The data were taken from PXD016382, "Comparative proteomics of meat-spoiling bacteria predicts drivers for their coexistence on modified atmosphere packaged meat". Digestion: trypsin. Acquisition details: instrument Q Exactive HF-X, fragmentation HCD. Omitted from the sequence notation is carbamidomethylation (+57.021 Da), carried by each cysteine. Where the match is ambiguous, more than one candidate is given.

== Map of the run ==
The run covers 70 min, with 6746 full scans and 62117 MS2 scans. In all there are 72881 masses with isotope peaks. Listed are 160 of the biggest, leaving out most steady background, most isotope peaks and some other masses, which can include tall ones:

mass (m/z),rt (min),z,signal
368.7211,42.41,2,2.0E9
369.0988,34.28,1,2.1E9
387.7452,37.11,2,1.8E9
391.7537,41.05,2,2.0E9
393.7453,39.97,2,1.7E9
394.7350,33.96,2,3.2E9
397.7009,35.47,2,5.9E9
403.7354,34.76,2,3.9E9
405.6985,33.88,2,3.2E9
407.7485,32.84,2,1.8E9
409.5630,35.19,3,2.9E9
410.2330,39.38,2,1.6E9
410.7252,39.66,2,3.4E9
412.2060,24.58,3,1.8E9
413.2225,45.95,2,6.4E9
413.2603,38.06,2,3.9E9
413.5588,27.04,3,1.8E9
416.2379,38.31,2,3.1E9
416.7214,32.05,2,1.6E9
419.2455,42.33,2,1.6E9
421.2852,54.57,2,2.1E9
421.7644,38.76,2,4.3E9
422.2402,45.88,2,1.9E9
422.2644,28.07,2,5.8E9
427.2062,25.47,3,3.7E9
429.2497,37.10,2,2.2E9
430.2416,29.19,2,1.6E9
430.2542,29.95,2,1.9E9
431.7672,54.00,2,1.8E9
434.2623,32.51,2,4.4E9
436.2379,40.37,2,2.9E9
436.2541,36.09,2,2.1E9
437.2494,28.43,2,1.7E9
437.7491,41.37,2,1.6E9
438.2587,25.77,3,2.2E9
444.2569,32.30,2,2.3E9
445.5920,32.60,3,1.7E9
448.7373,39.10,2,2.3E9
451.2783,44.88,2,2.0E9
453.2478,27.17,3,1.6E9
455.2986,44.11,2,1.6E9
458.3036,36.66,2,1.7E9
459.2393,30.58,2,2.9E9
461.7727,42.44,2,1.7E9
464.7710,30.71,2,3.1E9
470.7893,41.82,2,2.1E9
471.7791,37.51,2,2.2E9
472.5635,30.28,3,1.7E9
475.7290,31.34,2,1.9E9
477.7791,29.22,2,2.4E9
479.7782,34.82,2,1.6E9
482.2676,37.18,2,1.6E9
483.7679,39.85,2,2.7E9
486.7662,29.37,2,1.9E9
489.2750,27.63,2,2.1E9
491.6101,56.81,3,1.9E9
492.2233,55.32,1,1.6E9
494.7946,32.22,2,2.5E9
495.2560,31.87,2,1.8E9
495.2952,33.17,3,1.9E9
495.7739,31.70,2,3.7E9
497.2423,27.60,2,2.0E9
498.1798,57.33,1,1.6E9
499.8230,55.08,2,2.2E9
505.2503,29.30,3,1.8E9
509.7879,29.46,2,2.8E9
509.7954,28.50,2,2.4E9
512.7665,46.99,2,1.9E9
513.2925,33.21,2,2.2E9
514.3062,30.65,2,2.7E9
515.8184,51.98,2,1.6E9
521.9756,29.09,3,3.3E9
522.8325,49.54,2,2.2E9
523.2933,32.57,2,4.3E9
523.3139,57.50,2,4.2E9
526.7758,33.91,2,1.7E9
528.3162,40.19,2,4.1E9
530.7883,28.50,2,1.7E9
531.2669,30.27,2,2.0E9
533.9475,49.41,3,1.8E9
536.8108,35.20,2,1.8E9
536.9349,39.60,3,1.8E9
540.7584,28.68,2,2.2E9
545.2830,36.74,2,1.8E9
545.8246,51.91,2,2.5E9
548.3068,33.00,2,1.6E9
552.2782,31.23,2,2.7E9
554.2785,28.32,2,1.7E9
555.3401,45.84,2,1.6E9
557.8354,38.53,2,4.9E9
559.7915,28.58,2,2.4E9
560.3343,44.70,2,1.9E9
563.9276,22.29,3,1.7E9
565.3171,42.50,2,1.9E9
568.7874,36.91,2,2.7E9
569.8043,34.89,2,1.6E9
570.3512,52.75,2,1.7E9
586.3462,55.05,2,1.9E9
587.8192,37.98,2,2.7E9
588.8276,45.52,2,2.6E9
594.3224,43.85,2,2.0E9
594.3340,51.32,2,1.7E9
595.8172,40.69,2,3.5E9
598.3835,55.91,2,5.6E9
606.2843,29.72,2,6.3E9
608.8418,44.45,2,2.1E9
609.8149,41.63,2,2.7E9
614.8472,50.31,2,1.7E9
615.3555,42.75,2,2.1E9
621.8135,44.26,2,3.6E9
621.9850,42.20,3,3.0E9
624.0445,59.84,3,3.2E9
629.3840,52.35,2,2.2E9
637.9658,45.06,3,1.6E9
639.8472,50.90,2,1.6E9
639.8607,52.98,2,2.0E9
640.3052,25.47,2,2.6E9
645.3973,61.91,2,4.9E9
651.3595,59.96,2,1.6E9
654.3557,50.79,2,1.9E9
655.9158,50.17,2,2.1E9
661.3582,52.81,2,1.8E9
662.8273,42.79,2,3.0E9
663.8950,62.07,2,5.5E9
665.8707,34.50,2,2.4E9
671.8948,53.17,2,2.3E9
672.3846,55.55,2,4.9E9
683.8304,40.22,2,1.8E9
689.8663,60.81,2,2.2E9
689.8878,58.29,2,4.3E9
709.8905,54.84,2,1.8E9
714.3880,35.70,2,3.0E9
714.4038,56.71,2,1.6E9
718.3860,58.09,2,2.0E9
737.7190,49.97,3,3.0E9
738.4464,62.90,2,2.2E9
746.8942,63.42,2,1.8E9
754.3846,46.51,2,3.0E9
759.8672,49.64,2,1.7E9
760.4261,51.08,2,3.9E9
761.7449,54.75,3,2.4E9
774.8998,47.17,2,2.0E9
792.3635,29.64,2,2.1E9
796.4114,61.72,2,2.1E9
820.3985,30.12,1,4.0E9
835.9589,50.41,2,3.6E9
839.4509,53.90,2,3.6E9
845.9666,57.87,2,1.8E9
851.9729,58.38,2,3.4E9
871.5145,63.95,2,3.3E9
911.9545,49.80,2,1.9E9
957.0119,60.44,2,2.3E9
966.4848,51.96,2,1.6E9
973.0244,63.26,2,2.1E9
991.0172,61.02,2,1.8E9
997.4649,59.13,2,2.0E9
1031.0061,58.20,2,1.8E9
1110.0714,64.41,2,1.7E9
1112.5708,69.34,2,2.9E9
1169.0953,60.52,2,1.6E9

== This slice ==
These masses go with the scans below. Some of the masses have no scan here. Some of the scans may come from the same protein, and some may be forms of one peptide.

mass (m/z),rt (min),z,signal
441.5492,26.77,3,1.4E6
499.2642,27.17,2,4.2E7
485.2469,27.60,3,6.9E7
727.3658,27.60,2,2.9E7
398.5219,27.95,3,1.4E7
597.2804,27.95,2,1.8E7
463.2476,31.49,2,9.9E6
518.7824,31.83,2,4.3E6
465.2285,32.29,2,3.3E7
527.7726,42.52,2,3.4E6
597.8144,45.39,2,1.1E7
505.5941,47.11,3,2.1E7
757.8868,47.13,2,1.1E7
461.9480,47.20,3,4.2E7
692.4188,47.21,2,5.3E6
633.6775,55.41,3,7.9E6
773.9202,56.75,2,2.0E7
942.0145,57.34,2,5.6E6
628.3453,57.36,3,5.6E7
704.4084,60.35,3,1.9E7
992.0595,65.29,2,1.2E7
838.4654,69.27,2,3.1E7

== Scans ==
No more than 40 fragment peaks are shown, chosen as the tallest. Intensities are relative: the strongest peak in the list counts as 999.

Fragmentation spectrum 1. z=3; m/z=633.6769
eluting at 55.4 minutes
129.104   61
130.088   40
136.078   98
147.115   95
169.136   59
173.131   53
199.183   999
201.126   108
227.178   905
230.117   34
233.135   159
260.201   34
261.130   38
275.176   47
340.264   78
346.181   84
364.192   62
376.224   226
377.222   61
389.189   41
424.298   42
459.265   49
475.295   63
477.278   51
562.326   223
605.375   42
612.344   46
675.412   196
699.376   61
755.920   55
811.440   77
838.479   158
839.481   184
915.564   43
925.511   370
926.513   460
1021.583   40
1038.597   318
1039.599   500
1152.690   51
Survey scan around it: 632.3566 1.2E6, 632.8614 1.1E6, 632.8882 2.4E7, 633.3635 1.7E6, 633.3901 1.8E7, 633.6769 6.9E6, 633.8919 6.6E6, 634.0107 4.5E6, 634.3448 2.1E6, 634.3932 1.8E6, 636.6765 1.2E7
Labelled peaks: 129.104 y1-H2O; 130.088 y1-NH3; 147.115 y1; 233.135 a2; 260.201 y2; 261.130 b2; 389.189 b3; 612.344 p-CH4SO³⁺; 699.376 y12²⁺; 755.920 y13²⁺; 811.440 y14-NH3²⁺; 915.564 y8
Matches: {"M(ox)LQLTEDHSLVNELLK": "highly likely, 90%"}
From: protein-serine/threonine phosphatase (CKN69_10850, A0A2R8A1A0)
Likely co-fragmented peptide: LLLSYLSVTQK, 2+, precursor 632.89. Ions: 227.178 b2; 275.176 y2; 340.264 b3; 376.224 y3; 475.295 y4; 562.326 y5; 675.412 y6; 838.479 y7; 925.511 y8; 1038.597 y9

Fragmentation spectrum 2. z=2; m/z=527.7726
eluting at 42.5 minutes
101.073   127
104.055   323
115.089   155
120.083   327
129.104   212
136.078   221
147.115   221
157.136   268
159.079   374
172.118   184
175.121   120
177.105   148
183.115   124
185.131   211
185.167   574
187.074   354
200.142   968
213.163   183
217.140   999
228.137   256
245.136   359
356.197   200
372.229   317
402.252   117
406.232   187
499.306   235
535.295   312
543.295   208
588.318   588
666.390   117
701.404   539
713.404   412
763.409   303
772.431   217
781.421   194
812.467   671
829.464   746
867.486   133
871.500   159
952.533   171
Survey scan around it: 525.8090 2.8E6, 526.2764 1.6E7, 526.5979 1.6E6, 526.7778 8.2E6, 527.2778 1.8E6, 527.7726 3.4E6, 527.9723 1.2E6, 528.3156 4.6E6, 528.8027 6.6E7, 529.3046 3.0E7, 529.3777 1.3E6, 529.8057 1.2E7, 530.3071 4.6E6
Labelled peaks: 104.055 imm(M); 115.089 a2; 120.083 imm(F); 147.115 y1; 666.390 y6; 763.409 y7-H2O; 781.421 y7
Matches: {"AAMDTSFIAK": "highly likely, 90%"}
From: Zinc metalloprotease (rseP, A0A7Z8CWX3)

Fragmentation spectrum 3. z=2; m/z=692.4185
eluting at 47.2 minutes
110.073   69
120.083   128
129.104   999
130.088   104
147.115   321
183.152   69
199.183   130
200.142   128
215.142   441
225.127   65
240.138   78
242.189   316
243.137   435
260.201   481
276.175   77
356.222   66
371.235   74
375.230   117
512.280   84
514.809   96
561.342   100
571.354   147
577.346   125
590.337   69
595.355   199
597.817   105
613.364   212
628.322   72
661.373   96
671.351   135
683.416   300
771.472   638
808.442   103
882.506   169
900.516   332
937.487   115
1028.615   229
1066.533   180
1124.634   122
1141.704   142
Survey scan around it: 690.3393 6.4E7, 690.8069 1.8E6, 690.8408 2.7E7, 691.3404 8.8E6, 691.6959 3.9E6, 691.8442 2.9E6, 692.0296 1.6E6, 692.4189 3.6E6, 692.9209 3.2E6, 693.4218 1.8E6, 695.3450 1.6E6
Labelled peaks: 129.104 y1-H2O; 130.088 y1-NH3; 147.115 y1; 215.142 a2; 225.127 b2-H2O; 242.189 y2-H2O; 243.137 b2; 260.201 y2; 356.222 b3; 371.235 internal-LKE; 375.230 y3; 512.280 internal-PISVD; 514.809 y9²⁺; 571.354 y10²⁺; 595.355 b5-H2O; 613.364 b5; 683.416 p-H2O²⁺; 771.472 y7; 882.506 y8-H2O; 900.516 y8; 1028.615 y9; 1124.634 b10; 1141.704 y10
Matches: {"EILKEPISVDLK": "almost certain, 99%"}
From: protein-serine/threonine phosphatase (CKN69_10850, A0A2R8A1A0)

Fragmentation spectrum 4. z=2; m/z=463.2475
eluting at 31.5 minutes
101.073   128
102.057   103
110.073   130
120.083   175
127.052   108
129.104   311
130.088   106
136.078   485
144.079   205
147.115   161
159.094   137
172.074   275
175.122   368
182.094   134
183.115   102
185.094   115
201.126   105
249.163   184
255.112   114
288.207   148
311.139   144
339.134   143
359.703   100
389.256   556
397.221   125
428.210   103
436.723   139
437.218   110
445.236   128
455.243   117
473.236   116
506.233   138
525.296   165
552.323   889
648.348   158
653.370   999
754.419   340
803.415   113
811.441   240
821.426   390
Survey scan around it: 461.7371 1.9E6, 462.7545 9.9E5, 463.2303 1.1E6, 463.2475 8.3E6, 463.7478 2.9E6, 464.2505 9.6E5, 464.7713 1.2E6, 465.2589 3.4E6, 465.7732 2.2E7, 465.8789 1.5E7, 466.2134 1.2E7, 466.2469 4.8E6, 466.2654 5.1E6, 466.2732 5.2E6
Labelled peaks: 136.078 imm(Y); 144.079 a2; 172.074 b2; 175.122 y1; 255.112 b3-H2O; 288.207 y2; 389.256 y3; 397.221 y7-H2O²⁺; 552.323 y4; 653.370 y5; 754.419 y6; 811.441 y7
Matches: {"NGTTYTLR": "highly likely, 85%", "NGTTYTIR": "less likely, 15%"}
From: Zinc metalloprotease (rseP, A0A7Z8CWX3)

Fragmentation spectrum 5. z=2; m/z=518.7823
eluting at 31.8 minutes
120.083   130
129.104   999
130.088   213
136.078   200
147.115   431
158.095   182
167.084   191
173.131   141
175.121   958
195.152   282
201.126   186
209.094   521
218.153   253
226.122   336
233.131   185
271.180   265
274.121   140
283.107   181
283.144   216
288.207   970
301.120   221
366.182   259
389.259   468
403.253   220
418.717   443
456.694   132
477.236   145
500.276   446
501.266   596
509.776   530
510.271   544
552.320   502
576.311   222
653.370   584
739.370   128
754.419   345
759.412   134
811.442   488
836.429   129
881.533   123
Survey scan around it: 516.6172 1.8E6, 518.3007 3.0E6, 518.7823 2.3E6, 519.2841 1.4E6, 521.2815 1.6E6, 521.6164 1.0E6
Relative to scan 4, this peptide measures about 111.07 Da heavier. Recurring here: scan 4's y1, y2, y3, y4, y5, y6 and y7. Shifted by that mass: scan 4's b2 to 283.144 (b3 here).
Labelled peaks: 136.078 imm(Y); 158.095 y1-NH3; 175.121 y1; 209.094 b2-NH3; 226.122 b2; 271.180 y2-NH3; 283.144 b3; 288.207 y2; 366.182 b4-H2O; 389.259 y3; 509.776 p-H2O²⁺; 510.271 p-NH3²⁺; 552.320 y4; 653.370 y5; 754.419 y6; 811.442 y7
Matches: {"KN(-nh3)GTTYTLR": "about even, 55%", "KN(-nh3)GTTYTIR": "less likely, 20%", "anything else": "less likely, 25%"}
From: Zinc metalloprotease (rseP, A0A7Z8CWX3), if the peptide is right

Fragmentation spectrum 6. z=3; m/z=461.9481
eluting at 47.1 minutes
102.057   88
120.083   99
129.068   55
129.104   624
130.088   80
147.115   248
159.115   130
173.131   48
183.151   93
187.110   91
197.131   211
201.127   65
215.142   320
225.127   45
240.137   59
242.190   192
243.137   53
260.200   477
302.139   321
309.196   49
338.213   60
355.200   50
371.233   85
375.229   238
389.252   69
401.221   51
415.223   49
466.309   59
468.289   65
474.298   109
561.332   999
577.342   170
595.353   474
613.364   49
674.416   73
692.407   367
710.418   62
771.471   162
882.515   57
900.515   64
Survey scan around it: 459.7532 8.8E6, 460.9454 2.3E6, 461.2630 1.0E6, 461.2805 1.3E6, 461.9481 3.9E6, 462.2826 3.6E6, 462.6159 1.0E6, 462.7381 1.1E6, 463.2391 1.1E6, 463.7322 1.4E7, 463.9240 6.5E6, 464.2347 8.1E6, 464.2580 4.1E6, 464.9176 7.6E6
The same neutral mass as scan 3, in a different charge state and at about the same time. Recurring here: that scan's b2, b5, y1, y2, y3, y7 and y8.
Labelled peaks: 102.057 a1; 129.104 y1-H2O; 130.088 y1-NH3; 147.115 y1; 159.115 internal-SV-CO; 173.131 internal-IS-CO; 187.110 internal-SV; 201.127 internal-IS; 215.142 a2; 225.127 b2-H2O; 242.190 y2-H2O; 243.137 b2; 260.200 y2; 302.139 internal-SVD; 338.213 b3-H2O; 355.200 internal-KEP; 371.233 internal-LKE; 375.229 y3; 415.223 internal-ISVD; 466.309 b4-H2O; 468.289 internal-LKEP; 474.298 y4; 561.332 y5; 595.353 b5-H2O; 613.364 b5; 674.416 y6; 692.407 b6-H2O; 710.418 b6; 771.471 y7; 900.515 y8
Matches: {"EILKEPISVDLK": "almost certain, 99%"}
From: protein-serine/threonine phosphatase (CKN69_10850, A0A2R8A1A0)

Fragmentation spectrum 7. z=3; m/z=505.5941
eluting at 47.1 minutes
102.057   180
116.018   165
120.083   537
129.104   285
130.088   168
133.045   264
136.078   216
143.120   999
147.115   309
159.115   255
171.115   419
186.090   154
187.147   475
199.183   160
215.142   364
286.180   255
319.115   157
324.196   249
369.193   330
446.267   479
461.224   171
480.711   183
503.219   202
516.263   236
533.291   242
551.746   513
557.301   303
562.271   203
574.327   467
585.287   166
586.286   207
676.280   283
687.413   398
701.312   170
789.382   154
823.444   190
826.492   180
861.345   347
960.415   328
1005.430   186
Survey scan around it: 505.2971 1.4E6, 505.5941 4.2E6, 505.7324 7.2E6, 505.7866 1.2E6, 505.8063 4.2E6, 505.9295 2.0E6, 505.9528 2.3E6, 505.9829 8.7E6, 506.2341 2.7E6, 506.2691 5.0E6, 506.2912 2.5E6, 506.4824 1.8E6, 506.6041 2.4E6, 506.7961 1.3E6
Labelled peaks: 129.104 y1-H2O; 130.088 y1-NH3; 133.045 imm(C(cam)); 143.120 a2; 147.115 y1; 171.115 b2; 286.180 internal-TLA; 480.711 y9²⁺; 586.286 y6; 701.312 y7; 861.345 y8; 960.415 y9
Matches: {"GITLAVVCDGMGGHK": "highly likely, 90%"}
From: protein-serine/threonine phosphatase (CKN69_10850, A0A2R8A1A0)

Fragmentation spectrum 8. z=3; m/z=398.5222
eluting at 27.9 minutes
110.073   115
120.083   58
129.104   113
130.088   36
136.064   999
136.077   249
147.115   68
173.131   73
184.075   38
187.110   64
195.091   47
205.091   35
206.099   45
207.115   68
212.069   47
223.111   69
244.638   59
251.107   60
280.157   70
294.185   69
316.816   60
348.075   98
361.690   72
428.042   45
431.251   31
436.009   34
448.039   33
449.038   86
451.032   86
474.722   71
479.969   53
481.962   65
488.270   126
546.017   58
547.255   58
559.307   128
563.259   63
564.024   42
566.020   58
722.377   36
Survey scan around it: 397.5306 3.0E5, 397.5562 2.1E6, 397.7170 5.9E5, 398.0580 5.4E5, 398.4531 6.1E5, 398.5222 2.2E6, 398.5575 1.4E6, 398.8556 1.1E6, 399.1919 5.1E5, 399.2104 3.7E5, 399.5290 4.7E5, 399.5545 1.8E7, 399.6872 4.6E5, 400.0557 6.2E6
Labelled peaks: 110.073 imm(H); 120.083 imm(F); 129.104 y1-H2O; 130.088 y1-NH3; 136.077 imm(Y); 147.115 y1; 212.069 b2-NH3; 244.638 y4²⁺; 280.157 y5²⁺; 294.185 y2; 361.690 y6²⁺; 474.722 y8-NH3²⁺; 488.270 y4; 559.307 y5; 722.377 y6
Matches: {"NNQDYAGHFK": "almost certain, 99%"}
From: protein-serine/threonine phosphatase (CKN69_10850, A0A2R8A1A0)

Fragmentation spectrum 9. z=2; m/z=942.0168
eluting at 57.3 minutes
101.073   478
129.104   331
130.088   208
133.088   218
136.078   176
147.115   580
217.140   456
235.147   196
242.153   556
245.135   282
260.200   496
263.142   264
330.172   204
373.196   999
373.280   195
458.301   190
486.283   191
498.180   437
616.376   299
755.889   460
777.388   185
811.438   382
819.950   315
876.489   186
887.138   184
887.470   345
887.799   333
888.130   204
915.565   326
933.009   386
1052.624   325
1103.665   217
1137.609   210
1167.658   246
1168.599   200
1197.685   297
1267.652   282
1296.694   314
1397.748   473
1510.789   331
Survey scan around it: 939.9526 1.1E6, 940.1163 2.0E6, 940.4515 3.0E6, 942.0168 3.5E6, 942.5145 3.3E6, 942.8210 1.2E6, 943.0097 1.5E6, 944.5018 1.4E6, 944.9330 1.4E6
Relative to scan 1, the neutral mass is about 15.99 Da lighter. The peaks in common include scan 1's y1, y2 and y8. Moved by the same mass: that scan's b2 to 245.135, b3 to 373.196.
Labelled peaks: 101.073 imm(Q); 129.104 y1-H2O; 130.088 y1-NH3; 147.115 y1; 217.140 a2; 242.153 internal-LQ; 245.135 b2; 260.200 y2; 373.196 b3; 486.283 b4; 616.376 y5; 811.438 y14-NH3²⁺; 819.950 y14²⁺; 876.489 y15²⁺; 915.565 y8; 933.009 p-H2O²⁺; 1052.624 y9; 1167.658 y10; 1267.652 b11; 1296.694 y11; 1397.748 y12
Matches: {"MLQLTEDHSLVNELLK": "almost certain, 99%"}
From: protein-serine/threonine phosphatase (CKN69_10850, A0A2R8A1A0)

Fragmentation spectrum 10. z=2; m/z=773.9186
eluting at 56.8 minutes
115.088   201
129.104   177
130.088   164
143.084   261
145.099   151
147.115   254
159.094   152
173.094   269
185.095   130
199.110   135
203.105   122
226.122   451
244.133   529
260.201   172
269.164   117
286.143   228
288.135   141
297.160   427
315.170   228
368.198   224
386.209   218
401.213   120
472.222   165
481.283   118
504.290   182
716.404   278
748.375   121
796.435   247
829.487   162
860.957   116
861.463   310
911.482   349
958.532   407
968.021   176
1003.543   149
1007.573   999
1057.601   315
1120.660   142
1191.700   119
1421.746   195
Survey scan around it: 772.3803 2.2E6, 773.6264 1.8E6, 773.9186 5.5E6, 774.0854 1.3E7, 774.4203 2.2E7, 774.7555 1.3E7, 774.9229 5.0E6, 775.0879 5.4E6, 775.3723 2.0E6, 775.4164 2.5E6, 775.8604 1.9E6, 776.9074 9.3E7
Labelled peaks: 129.104 y1-H2O; 130.088 y1-NH3; 147.115 y1; 159.094 imm(W); 185.095 b2-H2O; 203.105 b2; 286.143 b3-H2O; 472.222 b4-H2O; 716.404 y6; 829.487 y7; 958.532 y8; 1057.601 y9
Matches: {"TTTWVEIAQEIQK": "almost certain, 98%"}
From: Zinc metalloprotease (rseP, A0A7Z8CWX3)

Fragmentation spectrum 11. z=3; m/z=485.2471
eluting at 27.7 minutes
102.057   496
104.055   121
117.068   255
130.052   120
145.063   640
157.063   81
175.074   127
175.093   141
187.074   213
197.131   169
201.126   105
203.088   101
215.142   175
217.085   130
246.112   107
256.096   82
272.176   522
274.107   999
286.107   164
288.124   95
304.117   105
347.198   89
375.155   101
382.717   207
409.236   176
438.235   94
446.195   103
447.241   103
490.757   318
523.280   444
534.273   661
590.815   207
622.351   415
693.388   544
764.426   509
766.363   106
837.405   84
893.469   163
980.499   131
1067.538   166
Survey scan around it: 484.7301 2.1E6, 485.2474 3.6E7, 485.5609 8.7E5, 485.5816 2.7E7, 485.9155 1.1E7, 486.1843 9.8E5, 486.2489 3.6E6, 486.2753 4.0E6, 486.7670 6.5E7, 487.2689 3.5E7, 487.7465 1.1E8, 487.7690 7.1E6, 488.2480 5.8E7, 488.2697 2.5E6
Labelled peaks: 102.057 imm(E); 117.068 a2; 145.063 b2; 157.063 internal-SS-H2O; 175.074 internal-SS; 187.074 internal-GE; 201.126 internal-IS; 217.085 internal-SE; 246.112 a3; 256.096 b3-H2O; 272.176 y2; 274.107 b3; 286.107 internal-SSE-H2O; 288.124 internal-SEA; 304.117 internal-SSE; 347.198 y6²⁺; 375.155 internal-SSEA; 382.717 y7²⁺; 409.236 y3; 438.235 y8-H2O²⁺; 447.241 y8²⁺; 490.757 y9²⁺; 523.280 y4; 534.273 y10²⁺; 590.815 y11²⁺; 622.351 y5; 693.388 y6; 764.426 y7; 893.469 y8; 980.499 y9; 1067.538 y10
Matches: {"SGEISSEAAVNHPR": "almost certain, 99%"}
From: protein-serine/threonine phosphatase (CKN69_10850, A0A2R8A1A0)

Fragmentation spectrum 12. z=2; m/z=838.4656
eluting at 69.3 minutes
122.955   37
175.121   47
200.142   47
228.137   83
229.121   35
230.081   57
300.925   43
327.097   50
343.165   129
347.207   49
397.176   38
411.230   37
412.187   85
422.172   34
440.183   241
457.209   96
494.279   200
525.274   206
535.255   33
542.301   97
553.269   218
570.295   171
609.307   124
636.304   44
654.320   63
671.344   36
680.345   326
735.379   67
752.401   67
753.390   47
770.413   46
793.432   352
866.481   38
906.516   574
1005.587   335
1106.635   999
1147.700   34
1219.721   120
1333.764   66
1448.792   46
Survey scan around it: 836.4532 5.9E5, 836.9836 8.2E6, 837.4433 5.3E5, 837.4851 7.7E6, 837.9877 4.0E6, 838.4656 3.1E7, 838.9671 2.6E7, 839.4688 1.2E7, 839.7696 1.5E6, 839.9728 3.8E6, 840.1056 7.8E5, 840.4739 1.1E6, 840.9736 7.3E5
Labelled peaks: 175.121 y1; 200.142 a3; 228.137 b3; 229.121 internal-ID; 230.081 internal-DN; 343.165 b4; 347.207 y3; 440.183 b5-NH3; 457.209 b5; 494.279 y4; 542.301 a6; 553.269 b6-NH3; 570.295 b6; 609.307 y5; 654.320 b7-NH3; 671.344 b7; 680.345 y6; 752.401 b8-H2O; 753.390 b8-NH3; 770.413 b8; 793.432 y7; 866.481 b9-NH3; 906.516 y8; 1005.587 y9; 1106.635 y10; 1219.721 y11; 1333.764 y12; 1448.792 y13
Matches: {"GGIDNITVLLADFATR": "almost certain, 99%"}
From: protein-serine/threonine phosphatase (CKN69_10850, A0A2R8A1A0)

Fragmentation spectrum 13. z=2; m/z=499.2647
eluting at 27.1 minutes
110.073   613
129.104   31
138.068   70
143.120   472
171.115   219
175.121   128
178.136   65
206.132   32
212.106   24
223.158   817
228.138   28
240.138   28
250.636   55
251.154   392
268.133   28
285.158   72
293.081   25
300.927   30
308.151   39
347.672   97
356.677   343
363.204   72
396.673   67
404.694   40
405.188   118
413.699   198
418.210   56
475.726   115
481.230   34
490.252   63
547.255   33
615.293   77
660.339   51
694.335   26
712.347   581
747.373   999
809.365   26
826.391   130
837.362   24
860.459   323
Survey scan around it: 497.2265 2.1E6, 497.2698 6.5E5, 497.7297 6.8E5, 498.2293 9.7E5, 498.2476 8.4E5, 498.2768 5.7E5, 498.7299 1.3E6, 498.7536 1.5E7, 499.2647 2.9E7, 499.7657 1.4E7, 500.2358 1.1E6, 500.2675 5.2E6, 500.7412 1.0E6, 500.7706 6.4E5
Labelled peaks: 110.073 imm(H); 175.121 y1; 223.158 a2; 251.154 b2; 418.210 y3; 547.255 y4; 660.339 y5; 747.373 y6; 860.459 y7
Matches: {"HISIENER": "almost certain, 99%"}
From: protein-serine/threonine phosphatase (CKN69_10850, A0A2R8A1A0)

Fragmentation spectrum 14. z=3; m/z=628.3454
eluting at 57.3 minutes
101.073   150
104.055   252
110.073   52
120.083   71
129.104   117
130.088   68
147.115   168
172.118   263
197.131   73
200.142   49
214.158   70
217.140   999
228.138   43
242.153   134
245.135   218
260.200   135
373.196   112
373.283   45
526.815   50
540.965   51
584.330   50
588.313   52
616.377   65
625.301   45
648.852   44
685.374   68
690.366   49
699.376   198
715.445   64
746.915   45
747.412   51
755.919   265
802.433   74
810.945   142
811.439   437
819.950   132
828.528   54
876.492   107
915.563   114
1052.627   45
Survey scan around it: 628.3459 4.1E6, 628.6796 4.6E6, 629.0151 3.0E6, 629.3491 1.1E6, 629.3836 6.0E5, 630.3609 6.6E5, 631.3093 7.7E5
The same neutral mass as scan 9, at another charge and at about the same time. Recurring here: that scan's b3, y1, y2, y5, y8, y9, y14²⁺ and y15²⁺.
Labelled peaks: 101.073 imm(Q); 104.055 imm(M); 110.073 imm(H); 129.104 y1-H2O; 130.088 y1-NH3; 147.115 y1; 214.158 internal-LQ-CO; 217.140 a2; 242.153 internal-LQ; 245.135 b2; 260.200 y2; 373.196 b3; 373.283 y3; 526.815 y9²⁺; 584.330 y10²⁺; 616.377 y5; 648.852 y11²⁺; 690.366 y12-H2O²⁺; 699.376 y12²⁺; 715.445 y6; 746.915 y13-H2O²⁺; 747.412 y13-NH3²⁺; 755.919 y13²⁺; 810.945 y14-H2O²⁺; 811.439 y14-NH3²⁺; 819.950 y14²⁺; 828.528 y7; 876.492 y15²⁺; 915.563 y8; 1052.627 y9
Matches: {"MLQLTEDHSLVNELLK": "almost certain, 99%"}
From: protein-serine/threonine phosphatase (CKN69_10850, A0A2R8A1A0)

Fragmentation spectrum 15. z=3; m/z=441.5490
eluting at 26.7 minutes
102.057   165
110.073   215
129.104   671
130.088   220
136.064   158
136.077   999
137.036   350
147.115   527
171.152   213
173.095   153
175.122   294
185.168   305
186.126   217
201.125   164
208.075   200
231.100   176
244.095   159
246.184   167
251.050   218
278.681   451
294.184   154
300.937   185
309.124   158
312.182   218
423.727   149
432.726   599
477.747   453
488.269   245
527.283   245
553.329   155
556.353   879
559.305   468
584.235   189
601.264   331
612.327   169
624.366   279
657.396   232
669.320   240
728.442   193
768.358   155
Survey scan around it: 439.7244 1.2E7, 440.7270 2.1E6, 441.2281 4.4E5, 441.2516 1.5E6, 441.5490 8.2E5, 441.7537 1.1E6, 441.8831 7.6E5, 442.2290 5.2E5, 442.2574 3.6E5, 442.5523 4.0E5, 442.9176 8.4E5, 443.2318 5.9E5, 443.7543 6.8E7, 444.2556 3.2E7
Relative to scan 8, the neutral mass is about 129.08 Da heavier. Recurring here: scan 8's y1, y2, y4 and y5.
Labelled peaks: 110.073 imm(H); 129.104 y1-H2O; 130.088 y1-NH3; 136.077 imm(Y); 147.115 y1; 294.184 y2; 488.269 y4; 559.305 y5; 584.235 b5-NH3; 601.264 b5
Matches: {"KN(deam)NQDYAGHFK": "more likely than not, 65%", "KNN(deam)QDYAGHFK": "less likely, 30%"}
From: protein-serine/threonine phosphatase (CKN69_10850, A0A2R8A1A0)

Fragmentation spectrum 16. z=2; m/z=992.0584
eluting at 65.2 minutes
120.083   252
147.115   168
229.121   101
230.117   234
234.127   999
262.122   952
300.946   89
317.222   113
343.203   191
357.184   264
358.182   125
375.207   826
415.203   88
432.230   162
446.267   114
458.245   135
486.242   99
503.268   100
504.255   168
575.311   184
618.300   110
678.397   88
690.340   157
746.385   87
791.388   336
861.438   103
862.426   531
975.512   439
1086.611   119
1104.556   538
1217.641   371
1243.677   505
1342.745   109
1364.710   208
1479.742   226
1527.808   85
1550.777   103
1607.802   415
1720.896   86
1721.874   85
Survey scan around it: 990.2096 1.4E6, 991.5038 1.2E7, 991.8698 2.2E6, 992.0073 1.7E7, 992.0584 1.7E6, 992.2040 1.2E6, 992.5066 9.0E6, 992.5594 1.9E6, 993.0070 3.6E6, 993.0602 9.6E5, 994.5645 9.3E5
Labelled peaks: 147.115 y1; 230.117 b2; 343.203 b3; 1243.677 y11; 1342.745 y12
Matches: {"TQLLNAVPMEVVALDLEK": "highly likely, 90%"}
From: Zinc metalloprotease (rseP, A0A7Z8CWX3)
Likely co-fragmented peptide: NFLGADFLELATDEEAVK, 2+, precursor 991.51. Ions: 262.122 b2; 317.222 y3; 375.207 b3; 432.230 b4; 446.267 y4; 503.268 b5; 575.311 y5; 618.300 b6; 690.340 y6; 791.388 y7; 862.426 y8; 975.512 y9; 1104.556 y10; 1217.641 y11; 1364.710 y12; 1479.742 y13; 1550.777 y14; 1607.802 y15; 1720.896 y16

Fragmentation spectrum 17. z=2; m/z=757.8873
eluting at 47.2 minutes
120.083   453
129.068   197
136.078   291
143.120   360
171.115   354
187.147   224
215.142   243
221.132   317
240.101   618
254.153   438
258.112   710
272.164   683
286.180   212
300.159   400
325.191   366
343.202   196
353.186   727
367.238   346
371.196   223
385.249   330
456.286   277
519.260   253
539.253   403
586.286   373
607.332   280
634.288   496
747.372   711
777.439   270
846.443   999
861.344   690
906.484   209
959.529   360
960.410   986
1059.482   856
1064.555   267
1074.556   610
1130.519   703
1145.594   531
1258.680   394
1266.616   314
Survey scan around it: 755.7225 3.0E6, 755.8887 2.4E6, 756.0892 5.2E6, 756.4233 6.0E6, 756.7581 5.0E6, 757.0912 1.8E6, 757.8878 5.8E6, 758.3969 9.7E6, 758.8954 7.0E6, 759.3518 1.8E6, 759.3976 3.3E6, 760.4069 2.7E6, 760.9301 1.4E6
The same neutral mass as scan 7, in a different charge state and at about the same time. Shared peaks include scan 7's b2, y6, y8 and y9.
Labelled peaks: 143.120 a2; 171.115 b2; 254.153 b3-H2O; 272.164 b3; 286.180 internal-TLA; 367.238 b4-H2O; 385.249 b4; 456.286 b5; 586.286 y6; 861.344 y8; 960.410 y9; 1059.482 y10; 1130.519 y11
Matches: {"GITLAVVCDGMGGHK": "almost certain, 99%"}
From: protein-serine/threonine phosphatase (CKN69_10850, A0A2R8A1A0)

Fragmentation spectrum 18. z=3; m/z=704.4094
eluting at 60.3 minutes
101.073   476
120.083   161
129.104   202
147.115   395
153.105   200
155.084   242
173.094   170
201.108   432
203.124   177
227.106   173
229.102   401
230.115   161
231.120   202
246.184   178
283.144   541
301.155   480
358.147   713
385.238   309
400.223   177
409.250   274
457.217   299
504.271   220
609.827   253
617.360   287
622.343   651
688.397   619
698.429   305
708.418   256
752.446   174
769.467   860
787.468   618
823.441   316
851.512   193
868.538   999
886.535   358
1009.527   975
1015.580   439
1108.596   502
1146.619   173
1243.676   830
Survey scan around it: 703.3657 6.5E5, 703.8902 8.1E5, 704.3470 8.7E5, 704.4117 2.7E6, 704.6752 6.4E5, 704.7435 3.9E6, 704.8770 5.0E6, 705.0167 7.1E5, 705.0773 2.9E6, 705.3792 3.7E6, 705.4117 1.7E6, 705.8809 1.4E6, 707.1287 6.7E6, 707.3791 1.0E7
Labelled peaks: 101.073 imm(Q); 129.104 y1-H2O; 147.115 y1; 201.108 internal-PM-CO; 229.102 internal-PM; 230.115 internal-TQ; 358.147 internal-PME; 385.238 b7²⁺; 457.217 internal-VPME; 504.271 y4; 617.360 y5; 622.343 y11²⁺; 688.397 y6; 698.429 b6; 752.446 b7-NH3; 769.467 b7; 787.468 y7; 851.512 b8-NH3; 868.538 b8; 886.535 y8; 1015.580 y9; 1146.619 y10; 1243.676 y11
Matches: {"KTQLLNAVPMEVVALDLEK": "almost certain, 99%"}
From: Zinc metalloprotease (rseP, A0A7Z8CWX3)
Likely co-fragmented peptide: ATQVWDWLYVK, 2+, precursor 704.88. Ions: 173.094 b2; 246.184 y2; 301.155 b3; 400.223 b4; 409.250 y3; 708.418 y5; 823.441 y6; 1009.527 y7; 1108.596 y8

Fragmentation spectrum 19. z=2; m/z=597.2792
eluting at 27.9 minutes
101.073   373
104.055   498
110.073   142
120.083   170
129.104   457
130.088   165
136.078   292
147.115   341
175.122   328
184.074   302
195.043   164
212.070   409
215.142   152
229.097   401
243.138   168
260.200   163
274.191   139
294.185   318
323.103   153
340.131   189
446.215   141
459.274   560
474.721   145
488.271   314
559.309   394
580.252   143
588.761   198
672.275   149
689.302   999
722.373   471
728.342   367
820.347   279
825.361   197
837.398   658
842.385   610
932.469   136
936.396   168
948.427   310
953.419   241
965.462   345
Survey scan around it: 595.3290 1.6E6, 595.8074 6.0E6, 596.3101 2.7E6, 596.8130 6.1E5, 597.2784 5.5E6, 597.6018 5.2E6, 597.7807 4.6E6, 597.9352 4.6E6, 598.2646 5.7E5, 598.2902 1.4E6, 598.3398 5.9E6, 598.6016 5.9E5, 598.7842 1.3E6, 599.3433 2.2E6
The same neutral mass as scan 8, in a different charge state and at about the same time. The peaks in common include that scan's y1, y2, y4, y5 and y6.
Labelled peaks: 101.073 imm(Q); 110.073 imm(H); 120.083 imm(F); 129.104 y1-H2O; 130.088 y1-NH3; 136.078 imm(Y); 147.115 y1; 212.070 b2-NH3; 229.097 b2; 294.185 y2; 340.131 b3-NH3; 474.721 y8-NH3²⁺; 488.271 y4; 559.309 y5; 588.761 p-NH3²⁺; 722.373 y6; 837.398 y7; 948.427 y8-NH3; 965.462 y8
Matches: {"NNQDYAGHFK": "almost certain, 99%"}
From: protein-serine/threonine phosphatase (CKN69_10850, A0A2R8A1A0)

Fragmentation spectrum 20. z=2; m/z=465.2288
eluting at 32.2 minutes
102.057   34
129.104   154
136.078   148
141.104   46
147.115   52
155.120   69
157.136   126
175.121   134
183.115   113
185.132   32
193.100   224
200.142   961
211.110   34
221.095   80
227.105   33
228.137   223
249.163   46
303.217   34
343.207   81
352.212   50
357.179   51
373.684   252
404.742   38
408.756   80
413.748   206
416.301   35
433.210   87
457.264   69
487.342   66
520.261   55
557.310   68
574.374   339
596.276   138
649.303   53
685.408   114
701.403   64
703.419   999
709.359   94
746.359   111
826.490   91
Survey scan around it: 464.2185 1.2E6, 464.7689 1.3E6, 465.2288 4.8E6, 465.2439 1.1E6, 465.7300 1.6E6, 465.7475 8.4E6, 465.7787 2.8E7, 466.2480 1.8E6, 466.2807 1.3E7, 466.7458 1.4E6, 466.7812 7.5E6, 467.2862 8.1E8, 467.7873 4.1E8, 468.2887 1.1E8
Labelled peaks: 129.104 y1-H2O; 136.078 imm(Y); 147.115 y1; 193.100 a2; 221.095 b2; 433.210 y4; 596.276 y5; 709.359 y6
Matches: {"GYLYGNDK": "highly likely, 90%"}
From: protein-serine/threonine phosphatase (CKN69_10850, A0A2R8A1A0)

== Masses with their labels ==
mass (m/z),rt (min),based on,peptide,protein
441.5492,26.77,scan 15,KN(deam)NQDYAGHFK (site uncertain),protein-serine/threonine phosphatase (A0A2R8A1A0)
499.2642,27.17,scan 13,HISIENER,protein-serine/threonine phosphatase (A0A2R8A1A0)
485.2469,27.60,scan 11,SGEISSEAAVNHPR,protein-serine/threonine phosphatase (A0A2R8A1A0)
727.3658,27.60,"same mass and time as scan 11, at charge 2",SGEISSEAAVNHPR,protein-serine/threonine phosphatase (A0A2R8A1A0)
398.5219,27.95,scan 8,NNQDYAGHFK,protein-serine/threonine phosphatase (A0A2R8A1A0)
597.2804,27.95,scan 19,NNQDYAGHFK,protein-serine/threonine phosphatase (A0A2R8A1A0)
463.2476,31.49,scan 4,NGTTYTLR,rseP
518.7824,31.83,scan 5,KN(-nh3)GTTYTLR (uncertain),"rseP, if the peptide is right"
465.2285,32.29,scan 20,GYLYGNDK,protein-serine/threonine phosphatase (A0A2R8A1A0)
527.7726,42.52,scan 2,AAMDTSFIAK,rseP
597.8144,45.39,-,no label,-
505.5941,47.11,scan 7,GITLAVVCDGMGGHK,protein-serine/threonine phosphatase (A0A2R8A1A0)
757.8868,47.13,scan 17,GITLAVVCDGMGGHK,protein-serine/threonine phosphatase (A0A2R8A1A0)
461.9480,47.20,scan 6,EILKEPISVDLK,protein-serine/threonine phosphatase (A0A2R8A1A0)
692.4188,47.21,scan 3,EILKEPISVDLK,protein-serine/threonine phosphatase (A0A2R8A1A0)
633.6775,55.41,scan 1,M(ox)LQLTEDHSLVNELLK,protein-serine/threonine phosphatase (A0A2R8A1A0)
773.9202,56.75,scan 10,TTTWVEIAQEIQK,rseP
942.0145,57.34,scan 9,MLQLTEDHSLVNELLK,protein-serine/threonine phosphatase (A0A2R8A1A0)
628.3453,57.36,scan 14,MLQLTEDHSLVNELLK,protein-serine/threonine phosphatase (A0A2R8A1A0)
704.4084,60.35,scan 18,KTQLLNAVPMEVVALDLEK,rseP
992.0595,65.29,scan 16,TQLLNAVPMEVVALDLEK,rseP
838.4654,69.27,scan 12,GGIDNITVLLADFATR,protein-serine/threonine phosphatase (A0A2R8A1A0)

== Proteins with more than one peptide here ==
- Scans 1, 3, 6, 7, 8, 9, 11, 12, 13, 14, 15, 17, 19 and 20: 9 peptides of protein-serine/threonine phosphatase (CKN69_10850, A0A2R8A1A0). These scans cover residues 14-24, 28-42, 77-84, 122-159, 206-217 and 229-244 of its 247 residues.
- Scans 2, 4, 10, 16 and 18: 5 peptides of Zinc metalloprotease (rseP, A0A7Z8CWX3). These scans cover residues 51-58, 102-120, 235-247 and 289-298 of its 425 residues. Scan 5 may belong here too.